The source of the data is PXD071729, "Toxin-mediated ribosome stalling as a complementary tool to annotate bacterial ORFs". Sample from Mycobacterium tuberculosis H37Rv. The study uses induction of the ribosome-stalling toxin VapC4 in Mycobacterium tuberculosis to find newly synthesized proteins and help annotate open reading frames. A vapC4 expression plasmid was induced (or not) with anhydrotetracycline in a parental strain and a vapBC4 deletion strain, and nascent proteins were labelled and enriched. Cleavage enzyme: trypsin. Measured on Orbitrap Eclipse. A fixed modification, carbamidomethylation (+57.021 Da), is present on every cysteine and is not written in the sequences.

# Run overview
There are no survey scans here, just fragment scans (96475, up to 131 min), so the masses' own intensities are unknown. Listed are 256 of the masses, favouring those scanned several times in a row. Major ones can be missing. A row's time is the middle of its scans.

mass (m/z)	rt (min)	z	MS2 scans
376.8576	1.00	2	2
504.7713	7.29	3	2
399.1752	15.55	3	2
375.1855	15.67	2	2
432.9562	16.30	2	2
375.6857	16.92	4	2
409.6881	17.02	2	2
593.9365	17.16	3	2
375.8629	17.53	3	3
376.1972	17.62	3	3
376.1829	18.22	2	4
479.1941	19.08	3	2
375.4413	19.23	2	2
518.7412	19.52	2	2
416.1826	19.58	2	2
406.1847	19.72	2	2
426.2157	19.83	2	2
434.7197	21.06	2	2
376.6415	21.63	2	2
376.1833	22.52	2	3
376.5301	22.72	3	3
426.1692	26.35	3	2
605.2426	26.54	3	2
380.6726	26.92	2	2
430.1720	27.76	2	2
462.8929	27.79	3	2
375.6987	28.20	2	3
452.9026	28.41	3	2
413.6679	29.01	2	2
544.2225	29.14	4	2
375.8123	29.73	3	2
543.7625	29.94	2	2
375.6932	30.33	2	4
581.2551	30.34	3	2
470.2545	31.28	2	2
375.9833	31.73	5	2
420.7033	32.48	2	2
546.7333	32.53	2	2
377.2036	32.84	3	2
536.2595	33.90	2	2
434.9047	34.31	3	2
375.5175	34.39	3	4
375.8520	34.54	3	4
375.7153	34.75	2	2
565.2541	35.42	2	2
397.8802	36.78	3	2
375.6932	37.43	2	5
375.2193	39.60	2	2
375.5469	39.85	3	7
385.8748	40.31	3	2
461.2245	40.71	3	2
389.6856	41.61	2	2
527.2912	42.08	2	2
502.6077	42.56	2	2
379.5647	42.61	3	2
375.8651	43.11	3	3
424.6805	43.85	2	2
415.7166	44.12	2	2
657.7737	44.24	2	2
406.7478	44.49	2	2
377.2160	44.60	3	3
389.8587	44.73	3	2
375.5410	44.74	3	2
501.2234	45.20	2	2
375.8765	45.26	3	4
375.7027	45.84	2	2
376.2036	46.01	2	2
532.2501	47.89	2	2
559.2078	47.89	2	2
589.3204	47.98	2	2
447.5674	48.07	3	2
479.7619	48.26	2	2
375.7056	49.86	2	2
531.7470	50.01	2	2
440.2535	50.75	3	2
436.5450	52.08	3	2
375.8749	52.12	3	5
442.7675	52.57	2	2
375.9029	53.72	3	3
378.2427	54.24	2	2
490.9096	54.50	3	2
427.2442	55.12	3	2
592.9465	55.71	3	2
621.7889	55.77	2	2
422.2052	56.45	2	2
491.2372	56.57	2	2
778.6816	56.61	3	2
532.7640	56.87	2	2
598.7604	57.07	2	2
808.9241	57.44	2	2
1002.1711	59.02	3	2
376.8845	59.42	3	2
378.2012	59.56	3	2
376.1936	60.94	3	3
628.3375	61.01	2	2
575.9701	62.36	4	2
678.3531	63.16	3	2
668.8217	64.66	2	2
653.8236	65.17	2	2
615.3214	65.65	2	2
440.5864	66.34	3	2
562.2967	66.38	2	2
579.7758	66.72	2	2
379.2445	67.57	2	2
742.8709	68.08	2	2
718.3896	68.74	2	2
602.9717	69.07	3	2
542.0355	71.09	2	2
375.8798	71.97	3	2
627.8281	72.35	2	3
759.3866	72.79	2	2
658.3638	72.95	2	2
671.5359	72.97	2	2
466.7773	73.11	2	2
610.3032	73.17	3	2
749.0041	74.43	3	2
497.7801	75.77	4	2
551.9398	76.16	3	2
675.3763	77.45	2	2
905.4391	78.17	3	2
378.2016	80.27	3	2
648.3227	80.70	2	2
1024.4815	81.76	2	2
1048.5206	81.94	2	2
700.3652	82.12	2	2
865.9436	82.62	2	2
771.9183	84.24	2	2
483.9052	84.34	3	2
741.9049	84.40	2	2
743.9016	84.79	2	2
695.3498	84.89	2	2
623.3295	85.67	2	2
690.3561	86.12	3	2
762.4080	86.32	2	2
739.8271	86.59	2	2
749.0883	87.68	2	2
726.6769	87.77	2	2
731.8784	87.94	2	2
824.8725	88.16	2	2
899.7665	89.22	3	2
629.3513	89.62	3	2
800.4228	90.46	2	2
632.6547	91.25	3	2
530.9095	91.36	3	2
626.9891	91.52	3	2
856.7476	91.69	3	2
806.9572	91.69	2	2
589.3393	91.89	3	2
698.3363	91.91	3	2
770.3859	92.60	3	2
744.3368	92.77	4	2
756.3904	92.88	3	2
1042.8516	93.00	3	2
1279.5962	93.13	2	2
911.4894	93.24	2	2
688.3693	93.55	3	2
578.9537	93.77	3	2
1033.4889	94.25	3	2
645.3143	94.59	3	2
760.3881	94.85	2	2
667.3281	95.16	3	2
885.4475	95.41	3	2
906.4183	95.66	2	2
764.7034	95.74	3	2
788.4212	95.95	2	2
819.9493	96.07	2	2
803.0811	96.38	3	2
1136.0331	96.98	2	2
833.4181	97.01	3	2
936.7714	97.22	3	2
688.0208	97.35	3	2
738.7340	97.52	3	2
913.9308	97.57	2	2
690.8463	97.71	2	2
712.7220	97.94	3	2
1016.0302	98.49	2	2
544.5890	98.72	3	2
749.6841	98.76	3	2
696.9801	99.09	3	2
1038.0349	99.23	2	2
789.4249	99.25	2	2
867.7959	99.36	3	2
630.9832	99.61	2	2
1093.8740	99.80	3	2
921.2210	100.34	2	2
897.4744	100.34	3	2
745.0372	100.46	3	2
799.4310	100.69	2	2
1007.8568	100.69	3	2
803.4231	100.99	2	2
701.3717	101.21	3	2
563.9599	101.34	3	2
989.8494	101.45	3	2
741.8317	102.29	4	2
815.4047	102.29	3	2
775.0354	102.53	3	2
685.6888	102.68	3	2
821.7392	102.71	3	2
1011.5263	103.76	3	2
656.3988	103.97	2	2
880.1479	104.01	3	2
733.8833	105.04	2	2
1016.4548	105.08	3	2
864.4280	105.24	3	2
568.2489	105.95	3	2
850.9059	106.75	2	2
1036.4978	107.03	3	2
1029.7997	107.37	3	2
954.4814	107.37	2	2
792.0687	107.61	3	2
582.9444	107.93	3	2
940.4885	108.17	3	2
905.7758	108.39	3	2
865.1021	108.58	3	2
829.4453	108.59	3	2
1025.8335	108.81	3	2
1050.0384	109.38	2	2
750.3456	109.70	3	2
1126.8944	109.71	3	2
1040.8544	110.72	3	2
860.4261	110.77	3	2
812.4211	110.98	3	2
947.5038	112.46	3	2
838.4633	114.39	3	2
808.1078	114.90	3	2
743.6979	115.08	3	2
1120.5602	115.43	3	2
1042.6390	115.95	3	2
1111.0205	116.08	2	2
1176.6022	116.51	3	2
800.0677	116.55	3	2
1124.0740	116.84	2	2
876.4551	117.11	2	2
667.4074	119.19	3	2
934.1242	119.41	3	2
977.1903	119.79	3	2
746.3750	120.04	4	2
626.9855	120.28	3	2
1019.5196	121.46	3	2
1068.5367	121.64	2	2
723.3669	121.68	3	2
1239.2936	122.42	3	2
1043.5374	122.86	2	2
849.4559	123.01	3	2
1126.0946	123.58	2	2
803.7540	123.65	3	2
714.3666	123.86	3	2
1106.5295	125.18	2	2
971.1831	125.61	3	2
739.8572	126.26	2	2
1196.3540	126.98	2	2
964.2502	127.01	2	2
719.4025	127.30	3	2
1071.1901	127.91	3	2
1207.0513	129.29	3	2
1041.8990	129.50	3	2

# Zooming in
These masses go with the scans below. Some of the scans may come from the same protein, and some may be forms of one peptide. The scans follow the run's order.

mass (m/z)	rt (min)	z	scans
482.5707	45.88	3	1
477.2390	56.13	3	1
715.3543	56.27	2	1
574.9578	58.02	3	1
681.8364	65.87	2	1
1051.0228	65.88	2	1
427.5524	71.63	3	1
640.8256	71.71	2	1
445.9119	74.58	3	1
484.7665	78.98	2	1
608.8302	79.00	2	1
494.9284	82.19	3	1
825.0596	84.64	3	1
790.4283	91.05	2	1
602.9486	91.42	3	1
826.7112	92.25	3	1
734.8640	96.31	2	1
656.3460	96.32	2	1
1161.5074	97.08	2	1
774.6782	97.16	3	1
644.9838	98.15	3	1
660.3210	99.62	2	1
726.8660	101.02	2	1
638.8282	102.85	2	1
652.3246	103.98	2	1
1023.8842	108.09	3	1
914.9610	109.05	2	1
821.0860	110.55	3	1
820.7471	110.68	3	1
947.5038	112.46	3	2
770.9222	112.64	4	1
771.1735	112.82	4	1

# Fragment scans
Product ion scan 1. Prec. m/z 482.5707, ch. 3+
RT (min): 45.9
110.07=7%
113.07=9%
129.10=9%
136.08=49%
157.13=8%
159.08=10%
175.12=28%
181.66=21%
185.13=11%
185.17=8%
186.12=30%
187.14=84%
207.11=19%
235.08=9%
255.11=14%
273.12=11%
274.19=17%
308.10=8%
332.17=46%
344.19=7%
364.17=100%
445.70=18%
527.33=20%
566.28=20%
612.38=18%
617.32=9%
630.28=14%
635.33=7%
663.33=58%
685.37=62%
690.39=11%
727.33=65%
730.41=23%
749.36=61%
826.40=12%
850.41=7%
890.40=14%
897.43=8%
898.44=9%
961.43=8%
Match: GTNVIAYPGM[Oxidation]NHR
ID confidence: secure, 99%
Protein: Putative cytochrome P450 136 (cyp136, P9WPM7)
Labelled peaks: 110.07 [immonium H] | 136.08 [immonium Y] | 159.08 [b2+] | 175.12 [y1+] | 255.11 [b3-H2O+] | 273.12 [b3+] | 332.17 [y6-CH4SO++] | 364.17 [y6++] | 445.70 [y7++] | 566.28 [y5-CH4SO+] | 630.28 [y5+] | 663.33 [y6-CH4SO+] | 727.33 [y6+] | 890.40 [y7+] | 897.43 [y8-CH4SO+] | 961.43 [y8+]

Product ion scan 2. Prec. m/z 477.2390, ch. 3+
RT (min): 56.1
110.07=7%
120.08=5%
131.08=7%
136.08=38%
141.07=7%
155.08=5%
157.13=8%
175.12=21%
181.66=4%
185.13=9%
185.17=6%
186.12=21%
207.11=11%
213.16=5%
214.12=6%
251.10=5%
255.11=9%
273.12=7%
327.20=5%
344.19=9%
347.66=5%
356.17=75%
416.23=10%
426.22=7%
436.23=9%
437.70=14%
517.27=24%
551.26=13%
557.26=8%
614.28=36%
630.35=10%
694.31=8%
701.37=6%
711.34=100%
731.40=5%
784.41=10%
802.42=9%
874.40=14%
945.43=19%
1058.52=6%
Compared with scan 1, the neutral mass is about 16.00 Da lighter. The peaks in common include scan 1's b3+ and y1+. Moved by the same mass, divided by the ion's charge: that scan's y5+ to 614.28, y6+ to 711.34, y6++ to 356.17, y7+ to 874.40, y7++ to 437.70.
Match: GTNVIAYPGMNHR
ID confidence: secure, 99%
Protein: Putative cytochrome P450 136 (cyp136, P9WPM7)
Labelled peaks: 110.07 [immonium H] | 131.08 [a2+] | 136.08 [immonium Y] | 141.07 [b2-H2O+] | 155.08 [PG internal] | 157.13 [IA-CO internal] | 175.12 [y1+] | 185.13 [IA internal] | 185.17 [VI-CO internal] | 186.12 [NV-CO internal] | 213.16 [VI internal] | 214.12 [NV internal] | 255.11 [b3-H2O+] | 273.12 [b3+] | 327.20 [NVI internal] | 347.66 [y6-NH3++] | 356.17 [y6++] | 426.22 [y3+] | 437.70 [y7++] | 557.26 [y4+] | 614.28 [y5+] | 694.31 [y6-NH3+] | 701.37 [b7-H2O+] | 711.34 [y6+] | 874.40 [y7+] | 945.43 [y8+] | 1058.52 [y9+]
Likely also present: RQPFTATITGSPR (3+), giving 416.23 [y4+] | 517.27 [y5+] | 731.40 [y7+] | 802.42 [b7+]

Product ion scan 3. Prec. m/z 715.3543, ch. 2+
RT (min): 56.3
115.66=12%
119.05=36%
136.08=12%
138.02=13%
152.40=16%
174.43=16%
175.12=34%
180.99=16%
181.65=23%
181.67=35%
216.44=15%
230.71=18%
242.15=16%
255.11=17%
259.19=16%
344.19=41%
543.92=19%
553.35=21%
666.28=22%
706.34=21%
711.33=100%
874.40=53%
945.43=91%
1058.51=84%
The same neutral mass as scan 2, in a different charge state and at about the same time. Shared peaks include that scan's y1+, y6+, y7+, y8+ and y9+.
Match: GTNVIAYPGMNHR
ID confidence: probable, 90%
Protein: Putative cytochrome P450 136 (cyp136, P9WPM7)
Labelled peaks: 136.08 [immonium Y] | 175.12 [y1+] | 255.11 [b3-H2O+] | 706.34 [prec-H2O++] | 711.33 [y6+] | 874.40 [y7+] | 945.43 [y8+] | 1058.51 [y9+]

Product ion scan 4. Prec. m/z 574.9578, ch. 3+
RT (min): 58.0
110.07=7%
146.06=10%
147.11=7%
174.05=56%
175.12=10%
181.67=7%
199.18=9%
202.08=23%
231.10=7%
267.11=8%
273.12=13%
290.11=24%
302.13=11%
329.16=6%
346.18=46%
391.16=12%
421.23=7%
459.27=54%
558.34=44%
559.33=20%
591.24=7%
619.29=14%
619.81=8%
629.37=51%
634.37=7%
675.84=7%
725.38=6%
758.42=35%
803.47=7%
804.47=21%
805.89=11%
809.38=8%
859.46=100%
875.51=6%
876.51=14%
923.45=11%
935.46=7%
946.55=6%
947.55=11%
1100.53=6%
Match: unknown

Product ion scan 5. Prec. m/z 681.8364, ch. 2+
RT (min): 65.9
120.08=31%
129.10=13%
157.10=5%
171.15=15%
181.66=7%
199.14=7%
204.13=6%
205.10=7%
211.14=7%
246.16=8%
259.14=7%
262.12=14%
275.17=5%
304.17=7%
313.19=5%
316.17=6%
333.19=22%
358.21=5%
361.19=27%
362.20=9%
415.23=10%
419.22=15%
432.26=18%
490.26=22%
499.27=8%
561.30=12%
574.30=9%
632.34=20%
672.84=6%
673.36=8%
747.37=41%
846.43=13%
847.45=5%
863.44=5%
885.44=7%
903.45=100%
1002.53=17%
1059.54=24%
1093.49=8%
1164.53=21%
Match: VVADDW[Trp->Kynurenin]VVNDAR
ID confidence: probable, 90%
Protein: Putative cytochrome P450 136 (cyp136, P9WPM7)
Labelled peaks: 171.15 [a2+] | 199.14 [b2+] | 246.16 [y2+] | 361.19 [y3+] | 574.30 [y5+] | 673.36 [y6+] | 863.44 [y7+] | 1093.49 [y9+] | 1164.53 [y10+]

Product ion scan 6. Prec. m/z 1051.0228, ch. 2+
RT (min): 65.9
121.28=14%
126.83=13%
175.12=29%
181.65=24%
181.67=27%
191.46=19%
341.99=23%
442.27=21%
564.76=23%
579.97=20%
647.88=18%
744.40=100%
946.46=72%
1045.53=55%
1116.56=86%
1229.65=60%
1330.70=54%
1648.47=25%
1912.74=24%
Match: IESDGPTATIAVSDGSSAPAVR
ID confidence: probable, 90%
Protein: STAS domain-containing protein (Rv0941c, P71568)
Labelled peaks: 175.12 [y1+] | 744.40 [y8+] | 946.46 [y10+] | 1045.53 [y11+] | 1116.56 [y12+] | 1229.65 [y13+] | 1330.70 [y14+]

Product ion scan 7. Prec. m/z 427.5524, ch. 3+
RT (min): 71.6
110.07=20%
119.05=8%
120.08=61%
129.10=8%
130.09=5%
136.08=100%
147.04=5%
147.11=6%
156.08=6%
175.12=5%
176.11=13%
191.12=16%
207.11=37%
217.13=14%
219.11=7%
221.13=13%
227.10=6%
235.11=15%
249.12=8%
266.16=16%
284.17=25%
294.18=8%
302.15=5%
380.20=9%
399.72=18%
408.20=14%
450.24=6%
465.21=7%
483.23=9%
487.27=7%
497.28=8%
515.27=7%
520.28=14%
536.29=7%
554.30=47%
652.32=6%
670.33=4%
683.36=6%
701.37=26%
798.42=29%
Match: YAFTPFGGGVHK
ID confidence: secure, 99%
Protein: Putative cytochrome P450 136 (cyp136, P9WPM7)
Labelled peaks: 110.07 [immonium H] | 120.08 [immonium F] | 129.10 [y1-H2O+] | 130.09 [y1-NH3+] | 136.08 [immonium Y] | 147.11 [y1+] | 191.12 [AF-CO internal] | 207.11 [a2+] | 219.11 [AF internal] | 221.13 [FT-CO internal] | 235.11 [b2+] | 249.12 [FT internal] | 266.16 [y2-H2O+] | 284.17 [y2+] | 302.15 [PFG internal] | 399.72 [y8++] | 450.24 [y9++] | 465.21 [b4-H2O+] | 483.23 [b4+] | 497.28 [y5+] | 515.27 [y10-NH3++] | 554.30 [y6+] | 701.37 [y7+] | 798.42 [y8+]

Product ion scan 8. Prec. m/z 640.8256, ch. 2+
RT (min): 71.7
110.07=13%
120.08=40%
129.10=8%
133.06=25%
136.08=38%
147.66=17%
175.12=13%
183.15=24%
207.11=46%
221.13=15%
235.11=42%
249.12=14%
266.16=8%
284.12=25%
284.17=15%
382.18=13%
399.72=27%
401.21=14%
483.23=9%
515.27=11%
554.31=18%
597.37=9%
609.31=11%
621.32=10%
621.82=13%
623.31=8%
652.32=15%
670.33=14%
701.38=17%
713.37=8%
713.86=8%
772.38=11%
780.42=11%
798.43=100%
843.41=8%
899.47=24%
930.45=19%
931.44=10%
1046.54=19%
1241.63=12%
The same neutral mass as scan 7, at another charge and at about the same time. The peaks in common include scan 7's b2+, b4+, y2+, y6+, y7+, y8+ and y8++.
Match: YAFTPFGGGVHK
ID confidence: secure, 99%
Protein: Putative cytochrome P450 136 (cyp136, P9WPM7)
Labelled peaks: 110.07 [immonium H] | 120.08 [immonium F] | 129.10 [y1-H2O+] | 136.08 [immonium Y] | 207.11 [a2+] | 221.13 [FT-CO internal] | 235.11 [b2+] | 249.12 [FT internal] | 266.16 [y2-H2O+] | 284.17 [y2+] | 382.18 [b3+] | 399.72 [y8++] | 483.23 [b4+] | 515.27 [y10-NH3++] | 554.31 [y6+] | 701.38 [y7+] | 798.43 [y8+] | 899.47 [y9+] | 1046.54 [y10+]

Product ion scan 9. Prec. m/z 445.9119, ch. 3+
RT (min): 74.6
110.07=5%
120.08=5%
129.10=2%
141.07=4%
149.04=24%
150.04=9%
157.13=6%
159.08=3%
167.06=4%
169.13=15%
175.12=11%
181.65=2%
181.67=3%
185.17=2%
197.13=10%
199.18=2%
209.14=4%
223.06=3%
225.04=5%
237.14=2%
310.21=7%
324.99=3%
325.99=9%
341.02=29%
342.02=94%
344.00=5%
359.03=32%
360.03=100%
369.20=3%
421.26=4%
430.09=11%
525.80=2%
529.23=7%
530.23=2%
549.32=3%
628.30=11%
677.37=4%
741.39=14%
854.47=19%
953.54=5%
Match: ADVPVLLVCGHR
ID confidence: secure, 99%
Protein: STAS domain-containing protein (Rv0941c, P71568)
Labelled peaks: 110.07 [immonium H] | 159.08 [a2+] | 175.12 [y1+] | 369.20 [y3+] | 525.80 [y9++] | 529.23 [y4+] | 628.30 [y5+] | 741.39 [y6+] | 854.47 [y7+] | 953.54 [y8+]

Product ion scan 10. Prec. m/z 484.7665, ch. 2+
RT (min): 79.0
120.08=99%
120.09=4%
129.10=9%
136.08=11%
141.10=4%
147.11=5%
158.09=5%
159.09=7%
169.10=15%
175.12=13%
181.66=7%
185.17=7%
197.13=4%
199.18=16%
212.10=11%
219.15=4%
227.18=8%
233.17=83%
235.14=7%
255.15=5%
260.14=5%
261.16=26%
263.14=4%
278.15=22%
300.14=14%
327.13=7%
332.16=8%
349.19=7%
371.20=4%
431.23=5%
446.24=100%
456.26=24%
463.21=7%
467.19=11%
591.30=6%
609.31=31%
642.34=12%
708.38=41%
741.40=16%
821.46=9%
Match: FLVYPAMK
ID confidence: secure, 99%
Protein: Putative cytochrome P450 136 (cyp136, P9WPM7)
Labelled peaks: 120.08 [immonium F] | 129.10 [y1-H2O+] | 136.08 [immonium Y] | 141.10 [PA-CO internal] | 147.11 [y1+] | 169.10 [PA internal] | 233.17 [a2+] | 235.14 [VY-CO internal] | 260.14 [y2-H2O+] | 261.16 [b2+] | 263.14 [VY internal] | 278.15 [y2+] | 300.14 [PAM internal] | 332.16 [y3-NH3+] | 349.19 [y3+] | 431.23 [VYPA internal] | 446.24 [y4+] | 609.31 [y5+] | 708.38 [y6+] | 821.46 [y7+]

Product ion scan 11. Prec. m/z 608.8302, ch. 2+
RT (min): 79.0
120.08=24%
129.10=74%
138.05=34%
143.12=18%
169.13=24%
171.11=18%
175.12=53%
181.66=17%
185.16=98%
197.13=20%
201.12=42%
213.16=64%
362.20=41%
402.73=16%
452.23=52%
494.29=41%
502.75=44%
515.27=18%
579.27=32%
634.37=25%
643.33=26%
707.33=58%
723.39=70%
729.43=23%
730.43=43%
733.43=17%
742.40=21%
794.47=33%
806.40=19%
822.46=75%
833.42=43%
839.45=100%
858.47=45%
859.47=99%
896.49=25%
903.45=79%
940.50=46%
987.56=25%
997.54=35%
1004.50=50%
Match: LVTPVQWAM[Oxidation]R
ID confidence: secure, 99%
Protein: Putative cytochrome P450 136 (cyp136, P9WPM7)
Labelled peaks: 175.12 [y1+] | 185.16 [a2+] | 213.16 [b2+] | 452.23 [y7++] | 502.75 [y8++] | 515.27 [y4-CH4SO+] | 579.27 [y4+] | 643.33 [y5-CH4SO+] | 707.33 [y5+] | 742.40 [y6-CH4SO+] | 806.40 [y6+] | 839.45 [y7-CH4SO+] | 903.45 [y7+] | 940.50 [y8-CH4SO+] | 1004.50 [y8+]

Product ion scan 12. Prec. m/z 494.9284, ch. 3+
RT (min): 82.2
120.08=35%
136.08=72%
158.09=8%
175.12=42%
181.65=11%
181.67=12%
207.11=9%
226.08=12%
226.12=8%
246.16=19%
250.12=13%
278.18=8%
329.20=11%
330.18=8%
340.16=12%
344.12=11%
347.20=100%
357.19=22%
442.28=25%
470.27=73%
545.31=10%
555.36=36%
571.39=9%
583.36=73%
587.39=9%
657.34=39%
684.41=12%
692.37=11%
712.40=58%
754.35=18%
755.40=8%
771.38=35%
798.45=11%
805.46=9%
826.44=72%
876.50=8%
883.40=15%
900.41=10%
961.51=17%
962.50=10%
Match: ARELLENYFTAR
ID confidence: secure, 99%
Protein: Putative cytochrome P450 136 (cyp136, P9WPM7)
Labelled peaks: 120.08 [immonium F] | 136.08 [immonium Y] | 158.09 [y1-NH3+] | 175.12 [y1+] | 246.16 [y2+] | 329.20 [a3+] | 330.18 [y3-NH3+] | 340.16 [b3-NH3+] | 347.20 [y3+] | 357.19 [b3+] | 442.28 [a4+] | 470.27 [b4+] | 555.36 [a5+] | 583.36 [b5+] | 657.34 [y5+] | 684.41 [a6+] | 712.40 [b6+] | 754.35 [y6-NH3+] | 771.38 [y6+] | 798.45 [a7+] | 826.44 [b7+] | 883.40 [y7-NH3+]

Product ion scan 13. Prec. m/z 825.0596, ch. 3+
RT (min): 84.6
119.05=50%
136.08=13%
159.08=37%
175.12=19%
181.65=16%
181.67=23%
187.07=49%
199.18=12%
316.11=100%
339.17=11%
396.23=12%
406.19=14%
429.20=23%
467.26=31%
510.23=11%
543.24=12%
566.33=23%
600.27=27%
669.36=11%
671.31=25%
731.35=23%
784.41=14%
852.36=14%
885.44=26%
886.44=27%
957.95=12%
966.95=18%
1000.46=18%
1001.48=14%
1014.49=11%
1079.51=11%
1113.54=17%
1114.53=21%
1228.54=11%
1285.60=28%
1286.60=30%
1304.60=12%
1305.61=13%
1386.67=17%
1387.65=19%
Match: DAEILATNTSATGDLDTLAGHCAR
ID confidence: secure, 99%
Protein: Antitoxin MazE3 (mazE3, O53451)
Labelled peaks: 159.08 [a2+] | 175.12 [y1+] | 187.07 [b2+] | 316.11 [b3+] | 406.19 [y3+] | 429.20 [b4+] | 543.24 [y4+] | 600.27 [y5+] | 671.31 [y6+] | 885.44 [y8+] | 886.44 [y8+ isotope] | 957.95 [y19-NH3++] | 1000.46 [y9+] | 1014.49 [y20-NH3++] | 1079.51 [y21++] | 1113.54 [y10+] | 1114.53 [b22++] | 1285.60 [y12+] | 1286.60 [y12+ isotope] | 1386.67 [y13+]

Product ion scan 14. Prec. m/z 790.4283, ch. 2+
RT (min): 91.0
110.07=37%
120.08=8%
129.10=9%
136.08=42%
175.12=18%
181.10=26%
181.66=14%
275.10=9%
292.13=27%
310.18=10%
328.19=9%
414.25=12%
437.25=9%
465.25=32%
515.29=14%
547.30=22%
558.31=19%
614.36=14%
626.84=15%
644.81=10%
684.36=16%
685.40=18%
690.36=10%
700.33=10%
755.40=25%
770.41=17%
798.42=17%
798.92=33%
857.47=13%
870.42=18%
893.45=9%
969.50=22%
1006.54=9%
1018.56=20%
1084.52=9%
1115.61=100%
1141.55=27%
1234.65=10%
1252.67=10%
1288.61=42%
Match: [Acetyl]-ATIHPPAYLLDQAK
ID confidence: probable, 90%
Protein: Putative cytochrome P450 136 (cyp136, P9WPM7)
Labelled peaks: 110.07 [immonium H] | 129.10 [y1-H2O+] | 136.08 [immonium Y] | 310.18 [b3-H2O+] | 328.19 [b3+] | 437.25 [a4+] | 465.25 [b4+] | 558.31 [y10++] | 626.84 [y11++] | 893.45 [b8+] | 1006.54 [b9+] | 1018.56 [y9+] | 1115.61 [y10+] | 1234.65 [b11+] | 1252.67 [y11+]

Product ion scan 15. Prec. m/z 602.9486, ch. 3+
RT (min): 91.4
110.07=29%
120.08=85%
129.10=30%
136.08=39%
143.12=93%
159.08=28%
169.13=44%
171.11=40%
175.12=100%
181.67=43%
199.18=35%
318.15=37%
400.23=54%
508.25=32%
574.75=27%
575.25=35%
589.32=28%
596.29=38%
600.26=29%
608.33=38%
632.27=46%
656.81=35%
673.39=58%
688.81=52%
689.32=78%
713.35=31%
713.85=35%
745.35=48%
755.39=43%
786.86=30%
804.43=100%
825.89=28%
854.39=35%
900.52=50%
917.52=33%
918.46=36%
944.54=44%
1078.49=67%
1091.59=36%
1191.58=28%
Match: GLM[Oxidation]LLDFEEHM[Oxidation]FHR
ID confidence: probable, 90%
Protein: Putative cytochrome P450 136 (cyp136, P9WPM7)
Labelled peaks: 110.07 [immonium H] | 120.08 [immonium F] | 143.12 [a2+] | 171.11 [b2+] | 175.12 [y1+] | 318.15 [b3+] | 574.75 [y8++] | 575.25 [y8++ isotope] | 600.26 [y9-CH4SO++] | 632.27 [y9++] | 656.81 [y10-CH4SO++] | 688.81 [y10++] | 713.35 [y11-CH4SO++] | 713.85 [y11-CH4SO++ isotope] | 745.35 [y11++]

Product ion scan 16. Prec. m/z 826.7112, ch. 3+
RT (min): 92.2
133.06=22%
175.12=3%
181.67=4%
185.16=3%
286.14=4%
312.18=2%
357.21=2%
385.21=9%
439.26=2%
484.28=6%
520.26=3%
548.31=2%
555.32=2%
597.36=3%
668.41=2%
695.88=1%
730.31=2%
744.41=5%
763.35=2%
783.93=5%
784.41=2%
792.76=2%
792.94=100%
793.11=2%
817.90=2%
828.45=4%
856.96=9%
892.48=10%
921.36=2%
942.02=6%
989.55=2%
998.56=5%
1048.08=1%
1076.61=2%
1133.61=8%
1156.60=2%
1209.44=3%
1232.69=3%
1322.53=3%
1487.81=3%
Match: REASGNDLLTVLCQTEDDDGNR
ID confidence: uncertain, 60%
Runners-up: none of these, uncertain, 40%
Protein: Putative cytochrome P450 136 (cyp136, P9WPM7), if the peptide is right
Labelled peaks: 175.12 [y1+] | 520.26 [b10-H2O++] | 730.31 [b7+] | 921.36 [y8+] | 1156.60 [b11+] | 1209.44 [y10+] | 1322.53 [y11+]
Likely also present: GDLVVIVAGAPPGTVGSTNLIHVHR (3+), giving 286.14 [b3+] | 312.18 [y2+] | 385.21 [b4+] | 484.28 [b5+] | 548.31 [y4+] | 597.36 [b6+] | 1133.61 [y10+] | 1232.69 [y11+] | 1487.81 [y14+]

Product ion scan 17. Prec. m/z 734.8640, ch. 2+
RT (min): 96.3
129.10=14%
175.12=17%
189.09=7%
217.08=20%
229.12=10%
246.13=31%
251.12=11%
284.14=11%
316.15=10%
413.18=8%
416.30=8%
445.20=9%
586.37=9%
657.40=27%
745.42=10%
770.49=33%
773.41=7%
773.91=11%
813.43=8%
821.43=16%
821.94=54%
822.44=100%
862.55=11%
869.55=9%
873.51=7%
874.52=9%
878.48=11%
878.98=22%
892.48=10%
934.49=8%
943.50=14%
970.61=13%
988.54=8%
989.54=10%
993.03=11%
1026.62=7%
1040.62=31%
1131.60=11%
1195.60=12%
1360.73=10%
Match: CIGM[Oxidation]VFDQLEIK
ID confidence: probable, 90%
Protein: Putative cytochrome P450 136 (cyp136, P9WPM7)
Labelled peaks: 129.10 [y1-H2O+] | 246.13 [a2+] | 745.42 [y6+] | 892.48 [y7+] | 1131.60 [y10-CH4SO+] | 1195.60 [y10+]

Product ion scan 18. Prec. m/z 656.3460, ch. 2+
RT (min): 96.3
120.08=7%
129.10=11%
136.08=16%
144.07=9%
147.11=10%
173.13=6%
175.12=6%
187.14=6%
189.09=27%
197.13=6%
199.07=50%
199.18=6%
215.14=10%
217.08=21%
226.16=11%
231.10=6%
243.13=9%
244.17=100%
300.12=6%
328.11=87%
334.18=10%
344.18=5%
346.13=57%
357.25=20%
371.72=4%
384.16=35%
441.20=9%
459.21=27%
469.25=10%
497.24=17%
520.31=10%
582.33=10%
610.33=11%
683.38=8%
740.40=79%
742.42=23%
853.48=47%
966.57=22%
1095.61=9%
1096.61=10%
Match: DTELLGYYLPK
ID confidence: secure, 99%
Protein: Putative cytochrome P450 136 (cyp136, P9WPM7)
Labelled peaks: 129.10 [y1-H2O+] | 136.08 [immonium Y] | 147.11 [y1+] | 189.09 [a2+] | 199.07 [b2-H2O+] | 215.14 [EL-CO internal] | 217.08 [b2+] | 226.16 [y2-H2O+] | 231.10 [TE internal] | 243.13 [EL internal] | 244.17 [y2+] | 328.11 [b3-H2O+] | 334.18 [LGY internal] | 344.18 [TEL internal] | 346.13 [b3+] | 357.25 [y3+] | 384.16 [GYY internal] | 441.20 [b4-H2O+] | 459.21 [b4+] | 497.24 [LGYY internal] | 520.31 [y4+] | 683.38 [y5+] | 740.40 [y6+] | 853.48 [y7+] | 966.57 [y8+] | 1095.61 [y9+] | 1096.61 [y9+ isotope]

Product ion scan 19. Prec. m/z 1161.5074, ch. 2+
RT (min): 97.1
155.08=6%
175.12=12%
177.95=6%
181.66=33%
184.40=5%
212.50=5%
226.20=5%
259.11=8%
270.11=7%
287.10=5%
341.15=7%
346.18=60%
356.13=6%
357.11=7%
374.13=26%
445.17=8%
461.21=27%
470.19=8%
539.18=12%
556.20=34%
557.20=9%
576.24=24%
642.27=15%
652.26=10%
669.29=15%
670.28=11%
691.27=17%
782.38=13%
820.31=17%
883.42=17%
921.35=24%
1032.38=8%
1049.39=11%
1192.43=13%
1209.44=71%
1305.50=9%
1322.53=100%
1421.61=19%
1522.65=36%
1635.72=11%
Match: EASGNDLLTVLCQTEDDDGNR
ID confidence: secure, 99%
Protein: Putative cytochrome P450 136 (cyp136, P9WPM7)
Labelled peaks: 175.12 [y1+] | 259.11 [SGN internal] | 270.11 [b3-H2O+] | 287.10 [GND internal] | 346.18 [y3+] | 374.13 [SGND internal] | 461.21 [y4+] | 556.20 [b6-H2O+] | 576.24 [y5+] | 669.29 [b7-H2O+] | 670.28 [b7-NH3+] | 691.27 [y6+] | 820.31 [y7+] | 883.42 [b9-H2O+] | 921.35 [y8+] | 1032.38 [y9-NH3+] | 1192.43 [y10-NH3+] | 1209.44 [y10+] | 1305.50 [y11-NH3+] | 1322.53 [y11+] | 1421.61 [y12+] | 1522.65 [y13+] | 1635.72 [y14+]

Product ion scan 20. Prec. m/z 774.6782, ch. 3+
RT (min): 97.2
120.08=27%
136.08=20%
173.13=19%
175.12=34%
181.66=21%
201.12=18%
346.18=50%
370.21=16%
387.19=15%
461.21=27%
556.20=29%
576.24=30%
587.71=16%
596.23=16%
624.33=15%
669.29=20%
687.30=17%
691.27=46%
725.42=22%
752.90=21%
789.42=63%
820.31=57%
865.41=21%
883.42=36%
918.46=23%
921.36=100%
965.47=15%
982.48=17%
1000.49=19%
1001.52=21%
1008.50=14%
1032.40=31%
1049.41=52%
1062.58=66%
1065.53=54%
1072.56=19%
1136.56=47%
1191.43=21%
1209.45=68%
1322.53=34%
The same neutral mass as scan 19, at another charge and at about the same time. The peaks in common include scan 19's y3+, y4+, y5+, y6+, y7+, y8+, y10+ and y11+.
Match: EASGNDLLTVLCQTEDDDGNR
ID confidence: secure, 99%
Protein: Putative cytochrome P450 136 (cyp136, P9WPM7)
Labelled peaks: 173.13 [TV-CO internal] | 175.12 [y1+] | 201.12 [TV internal] | 346.18 [y3+] | 461.21 [y4+] | 556.20 [b6-H2O+] | 576.24 [y5+] | 596.23 [y10-H2O++] | 669.29 [b7-H2O+] | 687.30 [b7+] | 691.27 [y6+] | 820.31 [y7+] | 883.42 [b9-H2O+] | 921.36 [y8+] | 982.48 [b10-H2O+] | 1000.49 [b10+] | 1032.40 [y9-NH3+] | 1049.41 [y9+] | 1191.43 [y10-H2O+] | 1209.45 [y10+] | 1322.53 [y11+]

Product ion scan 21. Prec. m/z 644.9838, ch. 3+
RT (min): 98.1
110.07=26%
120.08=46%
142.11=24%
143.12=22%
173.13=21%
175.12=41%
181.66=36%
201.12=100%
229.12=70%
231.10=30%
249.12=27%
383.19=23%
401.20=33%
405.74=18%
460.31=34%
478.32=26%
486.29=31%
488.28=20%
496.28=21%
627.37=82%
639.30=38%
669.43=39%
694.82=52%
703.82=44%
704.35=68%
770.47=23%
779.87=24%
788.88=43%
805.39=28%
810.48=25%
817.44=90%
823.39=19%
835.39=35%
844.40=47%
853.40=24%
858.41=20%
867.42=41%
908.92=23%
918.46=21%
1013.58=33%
Match: none found

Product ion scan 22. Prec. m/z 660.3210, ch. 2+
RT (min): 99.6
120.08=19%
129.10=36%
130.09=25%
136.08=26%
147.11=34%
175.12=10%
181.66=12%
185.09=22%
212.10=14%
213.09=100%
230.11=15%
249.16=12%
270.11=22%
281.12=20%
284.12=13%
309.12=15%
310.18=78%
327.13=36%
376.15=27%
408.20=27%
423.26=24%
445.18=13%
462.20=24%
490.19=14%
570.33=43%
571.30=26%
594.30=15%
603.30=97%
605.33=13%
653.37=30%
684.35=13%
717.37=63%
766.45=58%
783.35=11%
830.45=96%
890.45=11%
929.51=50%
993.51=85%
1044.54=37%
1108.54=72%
Match: GGPDYLM[Oxidation]FLYK
ID confidence: secure, 99%
Protein: Putative cytochrome P450 136 (cyp136, P9WPM7)
Labelled peaks: 120.08 [immonium F] | 129.10 [y1-H2O+] | 130.09 [y1-NH3+] | 136.08 [immonium Y] | 147.11 [y1+] | 185.09 [PD-CO internal] | 212.10 [b3+] | 213.09 [PD internal] | 270.11 [GPD internal] | 309.12 [b4-H2O+] | 310.18 [y2+] | 327.13 [b4+] | 376.15 [PDY internal] | 408.20 [LM[Oxidation]F internal] | 423.26 [y3+] | 462.20 [a5+] | 490.19 [b5+] | 570.33 [y4+] | 571.30 [y9-CH4SO++] | 594.30 [y9-H2O++] | 603.30 [y9++] | 653.37 [y5-CH4SO+] | 717.37 [y5+] | 766.45 [y6-CH4SO+] | 830.45 [y6+] | 929.51 [y7-CH4SO+] | 993.51 [y7+] | 1044.54 [y8-CH4SO+] | 1108.54 [y8+]

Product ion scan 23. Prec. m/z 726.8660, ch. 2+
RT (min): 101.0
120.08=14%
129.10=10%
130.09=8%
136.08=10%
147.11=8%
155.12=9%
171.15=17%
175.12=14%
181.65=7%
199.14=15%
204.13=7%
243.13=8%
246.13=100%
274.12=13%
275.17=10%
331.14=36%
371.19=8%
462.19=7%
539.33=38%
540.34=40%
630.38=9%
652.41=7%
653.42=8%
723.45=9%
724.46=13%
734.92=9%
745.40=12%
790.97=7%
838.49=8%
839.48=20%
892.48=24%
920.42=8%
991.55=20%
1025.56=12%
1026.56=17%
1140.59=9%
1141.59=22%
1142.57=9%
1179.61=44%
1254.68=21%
Compared with scan 17, this peptide measures about 16.00 Da lighter. Recurring here: scan 17's y6+ and y7+. Shifted by that mass: scan 17's y10+ to 1179.61.
Match: CIGMVFDQLEIK
ID confidence: secure, 99%
Protein: Putative cytochrome P450 136 (cyp136, P9WPM7)
Labelled peaks: 120.08 [immonium F] | 129.10 [y1-H2O+] | 130.09 [y1-NH3+] | 147.11 [y1+] | 243.13 [LE internal] | 246.13 [a2+] | 274.12 [b2+] | 331.14 [b3+] | 462.19 [b4+] | 630.38 [y5+] | 745.40 [y6+] | 892.48 [y7+] | 991.55 [y8+] | 1179.61 [y10+]

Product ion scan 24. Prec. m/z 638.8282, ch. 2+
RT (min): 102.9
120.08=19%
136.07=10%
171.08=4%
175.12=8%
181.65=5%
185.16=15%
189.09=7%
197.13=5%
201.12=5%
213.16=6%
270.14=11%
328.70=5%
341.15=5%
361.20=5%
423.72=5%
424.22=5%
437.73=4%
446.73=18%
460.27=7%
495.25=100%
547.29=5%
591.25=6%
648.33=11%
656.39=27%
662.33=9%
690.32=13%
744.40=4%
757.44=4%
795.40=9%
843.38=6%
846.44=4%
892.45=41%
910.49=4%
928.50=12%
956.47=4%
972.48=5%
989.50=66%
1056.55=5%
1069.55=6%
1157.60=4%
Match: TSVPPFTWWR
ID confidence: secure, 99%
Protein: Putative cytochrome P450 136 (cyp136, P9WPM7)
Labelled peaks: 120.08 [immonium F] | 171.08 [b2-H2O+] | 175.12 [y1+] | 189.09 [b2+] | 197.13 [VP internal] | 270.14 [b3-H2O+] | 361.20 [y2+] | 437.73 [y6-H2O++] | 446.73 [y6++] | 495.25 [y7++] | 648.33 [y4+] | 795.40 [y5+] | 892.45 [y6+] | 972.48 [y7-NH3+] | 989.50 [y7+]
Likely also present: VISIAQFTQGNTPVVWR (3+), giving 213.16 [b2+] | 460.27 [y3+] | 656.39 [y5+] | 757.44 [y6+] | 928.50 [y8+] | 1157.60 [y10+]

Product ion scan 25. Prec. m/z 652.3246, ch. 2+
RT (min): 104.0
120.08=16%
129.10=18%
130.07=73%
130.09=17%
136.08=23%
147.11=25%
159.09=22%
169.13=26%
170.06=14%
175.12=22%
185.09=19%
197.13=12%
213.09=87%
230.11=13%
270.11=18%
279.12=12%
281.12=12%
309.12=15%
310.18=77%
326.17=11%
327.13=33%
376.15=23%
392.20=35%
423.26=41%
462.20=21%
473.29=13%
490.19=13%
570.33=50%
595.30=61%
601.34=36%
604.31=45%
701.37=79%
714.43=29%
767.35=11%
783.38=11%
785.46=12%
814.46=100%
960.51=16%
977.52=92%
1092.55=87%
Compared with scan 22, the neutral mass is about 15.99 Da lighter. The peaks in common include scan 22's b4+, b5+, y1+, y2+, y3+ and y4+. Shifted by that mass, divided by the ion's charge: scan 22's y5+ to 701.37, y6+ to 814.46, y7+ to 977.52, y8+ to 1092.55, y9++ to 595.30.
Match: GGPDYLMFLYK
ID confidence: secure, 99%
Protein: Putative cytochrome P450 136 (cyp136, P9WPM7)
Labelled peaks: 120.08 [immonium F] | 129.10 [y1-H2O+] | 130.09 [y1-NH3+] | 136.08 [immonium Y] | 147.11 [y1+] | 185.09 [PD-CO internal] | 213.09 [PD internal] | 270.11 [GPD internal] | 279.12 [MF internal] | 309.12 [b4-H2O+] | 310.18 [y2+] | 327.13 [b4+] | 376.15 [PDY internal] | 392.20 [LMF internal] | 423.26 [y3+] | 462.20 [a5+] | 490.19 [b5+] | 570.33 [y4+] | 595.30 [y9++] | 701.37 [y5+] | 767.35 [PDYLMF internal] | 814.46 [y6+] | 977.52 [y7+] | 1092.55 [y8+]

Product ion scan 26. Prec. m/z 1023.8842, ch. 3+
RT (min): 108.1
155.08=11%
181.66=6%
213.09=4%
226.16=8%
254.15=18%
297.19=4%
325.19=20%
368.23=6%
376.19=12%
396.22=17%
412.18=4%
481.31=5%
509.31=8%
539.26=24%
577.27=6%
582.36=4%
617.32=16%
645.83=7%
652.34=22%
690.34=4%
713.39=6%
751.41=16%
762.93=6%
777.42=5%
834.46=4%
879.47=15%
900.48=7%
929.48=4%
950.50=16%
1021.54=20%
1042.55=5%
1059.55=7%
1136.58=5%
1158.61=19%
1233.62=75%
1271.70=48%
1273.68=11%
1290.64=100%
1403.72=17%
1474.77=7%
Match: TKGPVVFGDSAVLPGVAALGPDAAQVIYSNR
ID confidence: secure, 99%
Protein: Putative cytochrome P450 136 (cyp136, P9WPM7)
Labelled peaks: 155.08 [GP internal] | 213.09 [PD internal] | 254.15 [GPV internal] | 325.19 [PGVA internal] | 376.19 [y3+] | 396.22 [PGVAA internal] | 509.31 [PGVAAL internal] | 539.26 [y4+] | 582.36 [b6+] | 617.32 [y11++] | 645.83 [y12++] | 652.34 [y5+] | 713.39 [b15++] | 751.41 [y6+] | 762.93 [b16++] | 879.47 [y7+] | 950.50 [y8+] | 1021.54 [y9+] | 1059.55 [b11+] | 1136.58 [y10+] | 1158.61 [b12+] | 1233.62 [y11+] | 1271.70 [b13+] | 1290.64 [y12+] | 1403.72 [y13+] | 1474.77 [y14+]

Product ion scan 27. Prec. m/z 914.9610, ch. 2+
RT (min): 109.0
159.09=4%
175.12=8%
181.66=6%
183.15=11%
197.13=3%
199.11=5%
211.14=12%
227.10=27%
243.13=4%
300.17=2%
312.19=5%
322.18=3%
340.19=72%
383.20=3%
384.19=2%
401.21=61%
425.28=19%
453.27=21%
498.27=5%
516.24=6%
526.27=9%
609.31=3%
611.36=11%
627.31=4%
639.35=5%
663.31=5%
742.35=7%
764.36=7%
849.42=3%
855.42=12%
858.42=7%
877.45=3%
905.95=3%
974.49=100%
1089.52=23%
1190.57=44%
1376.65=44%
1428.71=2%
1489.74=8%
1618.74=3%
Match: LPEIWTDPLTFDPER
ID confidence: secure, 99%
Protein: Putative cytochrome P450 136 (cyp136, P9WPM7)
Labelled peaks: 159.09 [immonium W] | 175.12 [y1+] | 183.15 [a2+] | 199.11 [PE-CO internal] | 211.14 [b2+] | 227.10 [PE internal] | 243.13 [EI internal] | 300.17 [IW internal] | 312.19 [a3+] | 322.18 [b3-H2O+] | 340.19 [b3+] | 383.20 [y3-H2O+] | 384.19 [y3-NH3+] | 401.21 [y3+] | 425.28 [a4+] | 453.27 [b4+] | 516.24 [y4+] | 526.27 [PEIW internal] | 611.36 [a5+] | 627.31 [PEIWT internal] | 639.35 [b5+] | 663.31 [y5+] | 742.35 [PEIWTD internal] | 764.36 [y6+] | 849.42 [y14-H2O++] | 855.42 [b7+] | 858.42 [y14++] | 877.45 [y7+] | 905.95 [prec-H2O++] | 974.49 [y8+] | 1089.52 [y9+] | 1190.57 [y10+] | 1376.65 [y11+] | 1428.71 [b12+] | 1489.74 [y12+]

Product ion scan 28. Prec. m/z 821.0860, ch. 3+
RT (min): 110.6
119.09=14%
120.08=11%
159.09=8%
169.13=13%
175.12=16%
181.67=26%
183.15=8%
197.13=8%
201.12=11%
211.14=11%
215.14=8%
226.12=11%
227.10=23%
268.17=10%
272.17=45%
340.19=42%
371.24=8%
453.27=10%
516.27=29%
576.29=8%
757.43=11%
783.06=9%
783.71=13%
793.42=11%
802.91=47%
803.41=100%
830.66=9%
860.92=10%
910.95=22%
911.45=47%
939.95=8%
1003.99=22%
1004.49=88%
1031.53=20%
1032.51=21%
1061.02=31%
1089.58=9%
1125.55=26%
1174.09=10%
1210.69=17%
Match: LPEIWTDPLTFDPERFTEPR isolated at M+2
ID confidence: probable, 90%
Protein: Putative cytochrome P450 136 (cyp136, P9WPM7)
Labelled peaks: 120.08 [immonium F] | 159.09 [immonium W] | 175.12 [y1+] | 183.15 [a2+] | 211.14 [b2+] | 272.17 [y2+] | 340.19 [b3+] | 453.27 [b4+] | 516.27 [y8++] | 802.91 [y13++] | 803.41 [y13++ isotope] | 910.95 [y15++] | 911.45 [y15++ isotope] | 1003.99 [y16++] | 1004.49 [y16++ isotope] | 1031.53 [y8+]

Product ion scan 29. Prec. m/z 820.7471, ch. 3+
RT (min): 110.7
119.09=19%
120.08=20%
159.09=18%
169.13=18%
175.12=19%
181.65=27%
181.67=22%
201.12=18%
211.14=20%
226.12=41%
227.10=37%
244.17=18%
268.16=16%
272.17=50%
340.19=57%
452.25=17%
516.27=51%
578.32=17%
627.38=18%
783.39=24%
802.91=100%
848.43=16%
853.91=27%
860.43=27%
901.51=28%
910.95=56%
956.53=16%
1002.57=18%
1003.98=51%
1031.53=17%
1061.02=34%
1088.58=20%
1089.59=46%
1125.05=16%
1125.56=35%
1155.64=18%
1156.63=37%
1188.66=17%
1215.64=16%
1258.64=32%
Match: LPEIWTDPLTFDPERFTEPR isolated at M+1
ID confidence: probable, 90%
Protein: Putative cytochrome P450 136 (cyp136, P9WPM7)
Labelled peaks: 120.08 [immonium F] | 159.09 [immonium W] | 175.12 [y1+] | 211.14 [b2+] | 227.10 [PE internal] | 272.17 [y2+] | 340.19 [b3+] | 516.27 [y8++] | 802.91 [y13++] | 860.43 [y14++] | 910.95 [y15++] | 1003.98 [y16++] | 1031.53 [y8+] | 1125.05 [y18++] | 1125.56 [y18++ isotope]

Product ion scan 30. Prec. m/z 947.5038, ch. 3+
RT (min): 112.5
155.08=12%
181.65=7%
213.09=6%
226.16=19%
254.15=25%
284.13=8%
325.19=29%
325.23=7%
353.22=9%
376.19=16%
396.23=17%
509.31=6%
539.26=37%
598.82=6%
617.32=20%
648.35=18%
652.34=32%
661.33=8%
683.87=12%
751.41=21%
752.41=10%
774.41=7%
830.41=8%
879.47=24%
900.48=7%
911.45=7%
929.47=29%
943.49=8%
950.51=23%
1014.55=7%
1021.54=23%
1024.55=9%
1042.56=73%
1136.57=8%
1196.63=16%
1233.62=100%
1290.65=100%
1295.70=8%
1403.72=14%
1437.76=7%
Against scan 26, this peptide measures about 229.14 Da lighter. The peaks in common include scan 26's y7+, y8+, y9+, y10+, y11+, y11++, y12+ and y13+. Moved by the same mass: scan 26's b6+ to 353.22 (b4+ here), b11+ to 830.41 (b9+ here), b12+ to 929.47 (b10+ here), b13+ to 1042.56 (b11+ here).
Match: GPVVFGDSAVLPGVAALGPDAAQVIYSNR
ID confidence: secure, 99%
Protein: Putative cytochrome P450 136 (cyp136, P9WPM7)
Labelled peaks: 155.08 [b2+] | 213.09 [PD internal] | 226.16 [a3+] | 254.15 [b3+] | 284.13 [PDA internal] | 325.19 [PGVA internal] | 325.23 [a4+] | 353.22 [b4+] | 376.19 [y3+] | 396.23 [PGVAA internal] | 509.31 [PGVAAL internal] | 539.26 [y4+] | 617.32 [y11++] | 652.34 [y5+] | 751.41 [y6+] | 830.41 [b9+] | 879.47 [y7+] | 929.47 [b10+] | 950.51 [y8+] | 1021.54 [y9+] | 1024.55 [b11-H2O+] | 1042.56 [b11+] | 1136.57 [y10+] | 1196.63 [b13+] | 1233.62 [y11+] | 1290.65 [y12+] | 1295.70 [b14+] | 1403.72 [y13+]

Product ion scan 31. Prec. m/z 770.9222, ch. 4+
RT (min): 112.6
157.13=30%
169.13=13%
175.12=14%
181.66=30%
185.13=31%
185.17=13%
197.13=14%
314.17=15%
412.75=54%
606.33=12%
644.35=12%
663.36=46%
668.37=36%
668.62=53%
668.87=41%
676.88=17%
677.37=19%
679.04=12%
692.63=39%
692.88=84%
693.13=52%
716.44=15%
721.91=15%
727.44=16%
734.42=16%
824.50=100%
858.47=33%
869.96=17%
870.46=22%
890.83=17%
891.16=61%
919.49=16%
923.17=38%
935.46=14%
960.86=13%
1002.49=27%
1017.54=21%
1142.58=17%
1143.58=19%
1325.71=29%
Match: LAEPPPGSGLKPVVGDAGLPILGHMIEM[Oxidation]LR
ID confidence: favoured, 70%
Runners-up: LAEPPPGSGLKPVVGDAGLPILGHM[Oxidation]IEMLR, outside chance, 15%
Localization is not certain.
Protein: Putative cytochrome P450 136 (cyp136, P9WPM7)
Labelled peaks (best match): 157.13 [a2+] | 175.12 [y1+] | 185.13 [b2+] | 314.17 [b3+] | 663.36 [y11++] | 677.37 [y5+] | 692.63 [y27++++] | 692.88 [y27++++ isotope] | 693.13 [y27++++ 2nd isotope] | 858.47 [y25+++] | 869.96 [y16++] | 870.46 [y16++ isotope] | 890.83 [y26+++] | 919.49 [b10+] | 923.17 [y27+++] | 1002.49 [y8+] | 1325.71 [y11+]

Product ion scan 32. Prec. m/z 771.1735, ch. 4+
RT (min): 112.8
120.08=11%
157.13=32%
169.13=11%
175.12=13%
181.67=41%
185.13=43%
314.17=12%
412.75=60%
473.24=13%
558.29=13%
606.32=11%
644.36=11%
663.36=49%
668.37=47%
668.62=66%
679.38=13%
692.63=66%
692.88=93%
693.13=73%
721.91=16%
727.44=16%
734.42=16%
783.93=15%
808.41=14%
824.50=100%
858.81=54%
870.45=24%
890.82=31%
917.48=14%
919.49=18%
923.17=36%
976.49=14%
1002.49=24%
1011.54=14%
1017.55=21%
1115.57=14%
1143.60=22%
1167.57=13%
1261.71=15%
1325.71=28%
Match: LAEPPPGSGLKPVVGDAGLPILGHMIEM[Oxidation]LR isolated at M+1
ID confidence: uncertain, 45%
Runners-up: LAEPPPGSGLKPVVGDAGLPILGHM[Oxidation]IEMLR isolated at M+1, uncertain, 45%
Localization is not certain.
Protein: Putative cytochrome P450 136 (cyp136, P9WPM7)
Labelled peaks (best match): 157.13 [a2+] | 175.12 [y1+] | 185.13 [b2+] | 314.17 [b3+] | 473.24 [y7++] | 558.29 [y9++] | 606.32 [y10-NH3++] | 663.36 [y11++] | 692.63 [y27++++] | 692.88 [y27++++ isotope] | 693.13 [y27++++ 2nd isotope] | 783.93 [y14++] | 808.41 [y6+] | 890.82 [y26+++] | 919.49 [b10+] | 923.17 [y27+++] | 1002.49 [y8+] | 1017.55 [y19++] | 1115.57 [y9+] | 1261.71 [y11-CH4SO+] | 1325.71 [y11+]

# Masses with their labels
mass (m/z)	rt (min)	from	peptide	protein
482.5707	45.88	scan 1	GTNVIAYPGM[Oxidation]NHR	cyp136
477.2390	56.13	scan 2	GTNVIAYPGMNHR	cyp136
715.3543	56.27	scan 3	GTNVIAYPGMNHR	cyp136
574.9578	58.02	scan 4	unknown	-
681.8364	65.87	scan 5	VVADDW[Trp->Kynurenin]VVNDAR	cyp136
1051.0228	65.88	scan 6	IESDGPTATIAVSDGSSAPAVR	STAS domain-containing protein (P71568)
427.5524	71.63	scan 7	YAFTPFGGGVHK	cyp136
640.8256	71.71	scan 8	YAFTPFGGGVHK	cyp136
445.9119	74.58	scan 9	ADVPVLLVCGHR	STAS domain-containing protein (P71568)
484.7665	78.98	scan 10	FLVYPAMK	cyp136
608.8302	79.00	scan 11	LVTPVQWAM[Oxidation]R	cyp136
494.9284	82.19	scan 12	ARELLENYFTAR	cyp136
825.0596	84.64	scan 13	DAEILATNTSATGDLDTLAGHCAR	mazE3
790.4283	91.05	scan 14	[Acetyl]-ATIHPPAYLLDQAK	cyp136
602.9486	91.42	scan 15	GLM[Oxidation]LLDFEEHM[Oxidation]FHR	cyp136
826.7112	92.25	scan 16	REASGNDLLTVLCQTEDDDGNR (uncertain)	cyp136, if the peptide is right
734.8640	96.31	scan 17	CIGM[Oxidation]VFDQLEIK	cyp136
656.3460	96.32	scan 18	DTELLGYYLPK	cyp136
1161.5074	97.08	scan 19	EASGNDLLTVLCQTEDDDGNR	cyp136
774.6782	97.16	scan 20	EASGNDLLTVLCQTEDDDGNR	cyp136
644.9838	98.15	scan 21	unknown	-
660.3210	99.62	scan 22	GGPDYLM[Oxidation]FLYK	cyp136
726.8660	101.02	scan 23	CIGMVFDQLEIK	cyp136
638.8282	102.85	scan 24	TSVPPFTWWR	cyp136
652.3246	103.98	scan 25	GGPDYLMFLYK	cyp136
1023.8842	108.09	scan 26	TKGPVVFGDSAVLPGVAALGPDAAQVIYSNR	cyp136
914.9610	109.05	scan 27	LPEIWTDPLTFDPER	cyp136
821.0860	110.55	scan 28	LPEIWTDPLTFDPERFTEPR isolated at M+2	cyp136
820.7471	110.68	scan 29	LPEIWTDPLTFDPERFTEPR isolated at M+1	cyp136
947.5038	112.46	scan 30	GPVVFGDSAVLPGVAALGPDAAQVIYSNR	cyp136
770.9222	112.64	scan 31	LAEPPPGSGLKPVVGDAGLPILGHMIEM[Oxidation]LR (site uncertain)	cyp136
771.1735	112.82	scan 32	LAEPPPGSGLKPVVGDAGLPILGHMIEM[Oxidation]LR isolated at M+1 (site uncertain)	cyp136

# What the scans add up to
- Scans 1, 2, 3, 5, 7, 8, 10, 11, 12, 14, 15, 17, 18, 19, 20, 22, 23, 24, 25, 26, 27, 28, 29, 30, 31 and 32: 18 peptides of Putative cytochrome P450 136 (cyp136, P9WPM7). These scans cover residues 2-15, 45-116, 136-149, 175-194, 237-246, 250-261, 267-287, 362-371, 376-419 and 427-450 of its 492 residues. Scan 16 may belong here too.
- Scans 6 and 9: 2 peptides of STAS domain-containing protein (Rv0941c, P71568). These scans cover residues 85-96 and 192-213 of its 257 residues.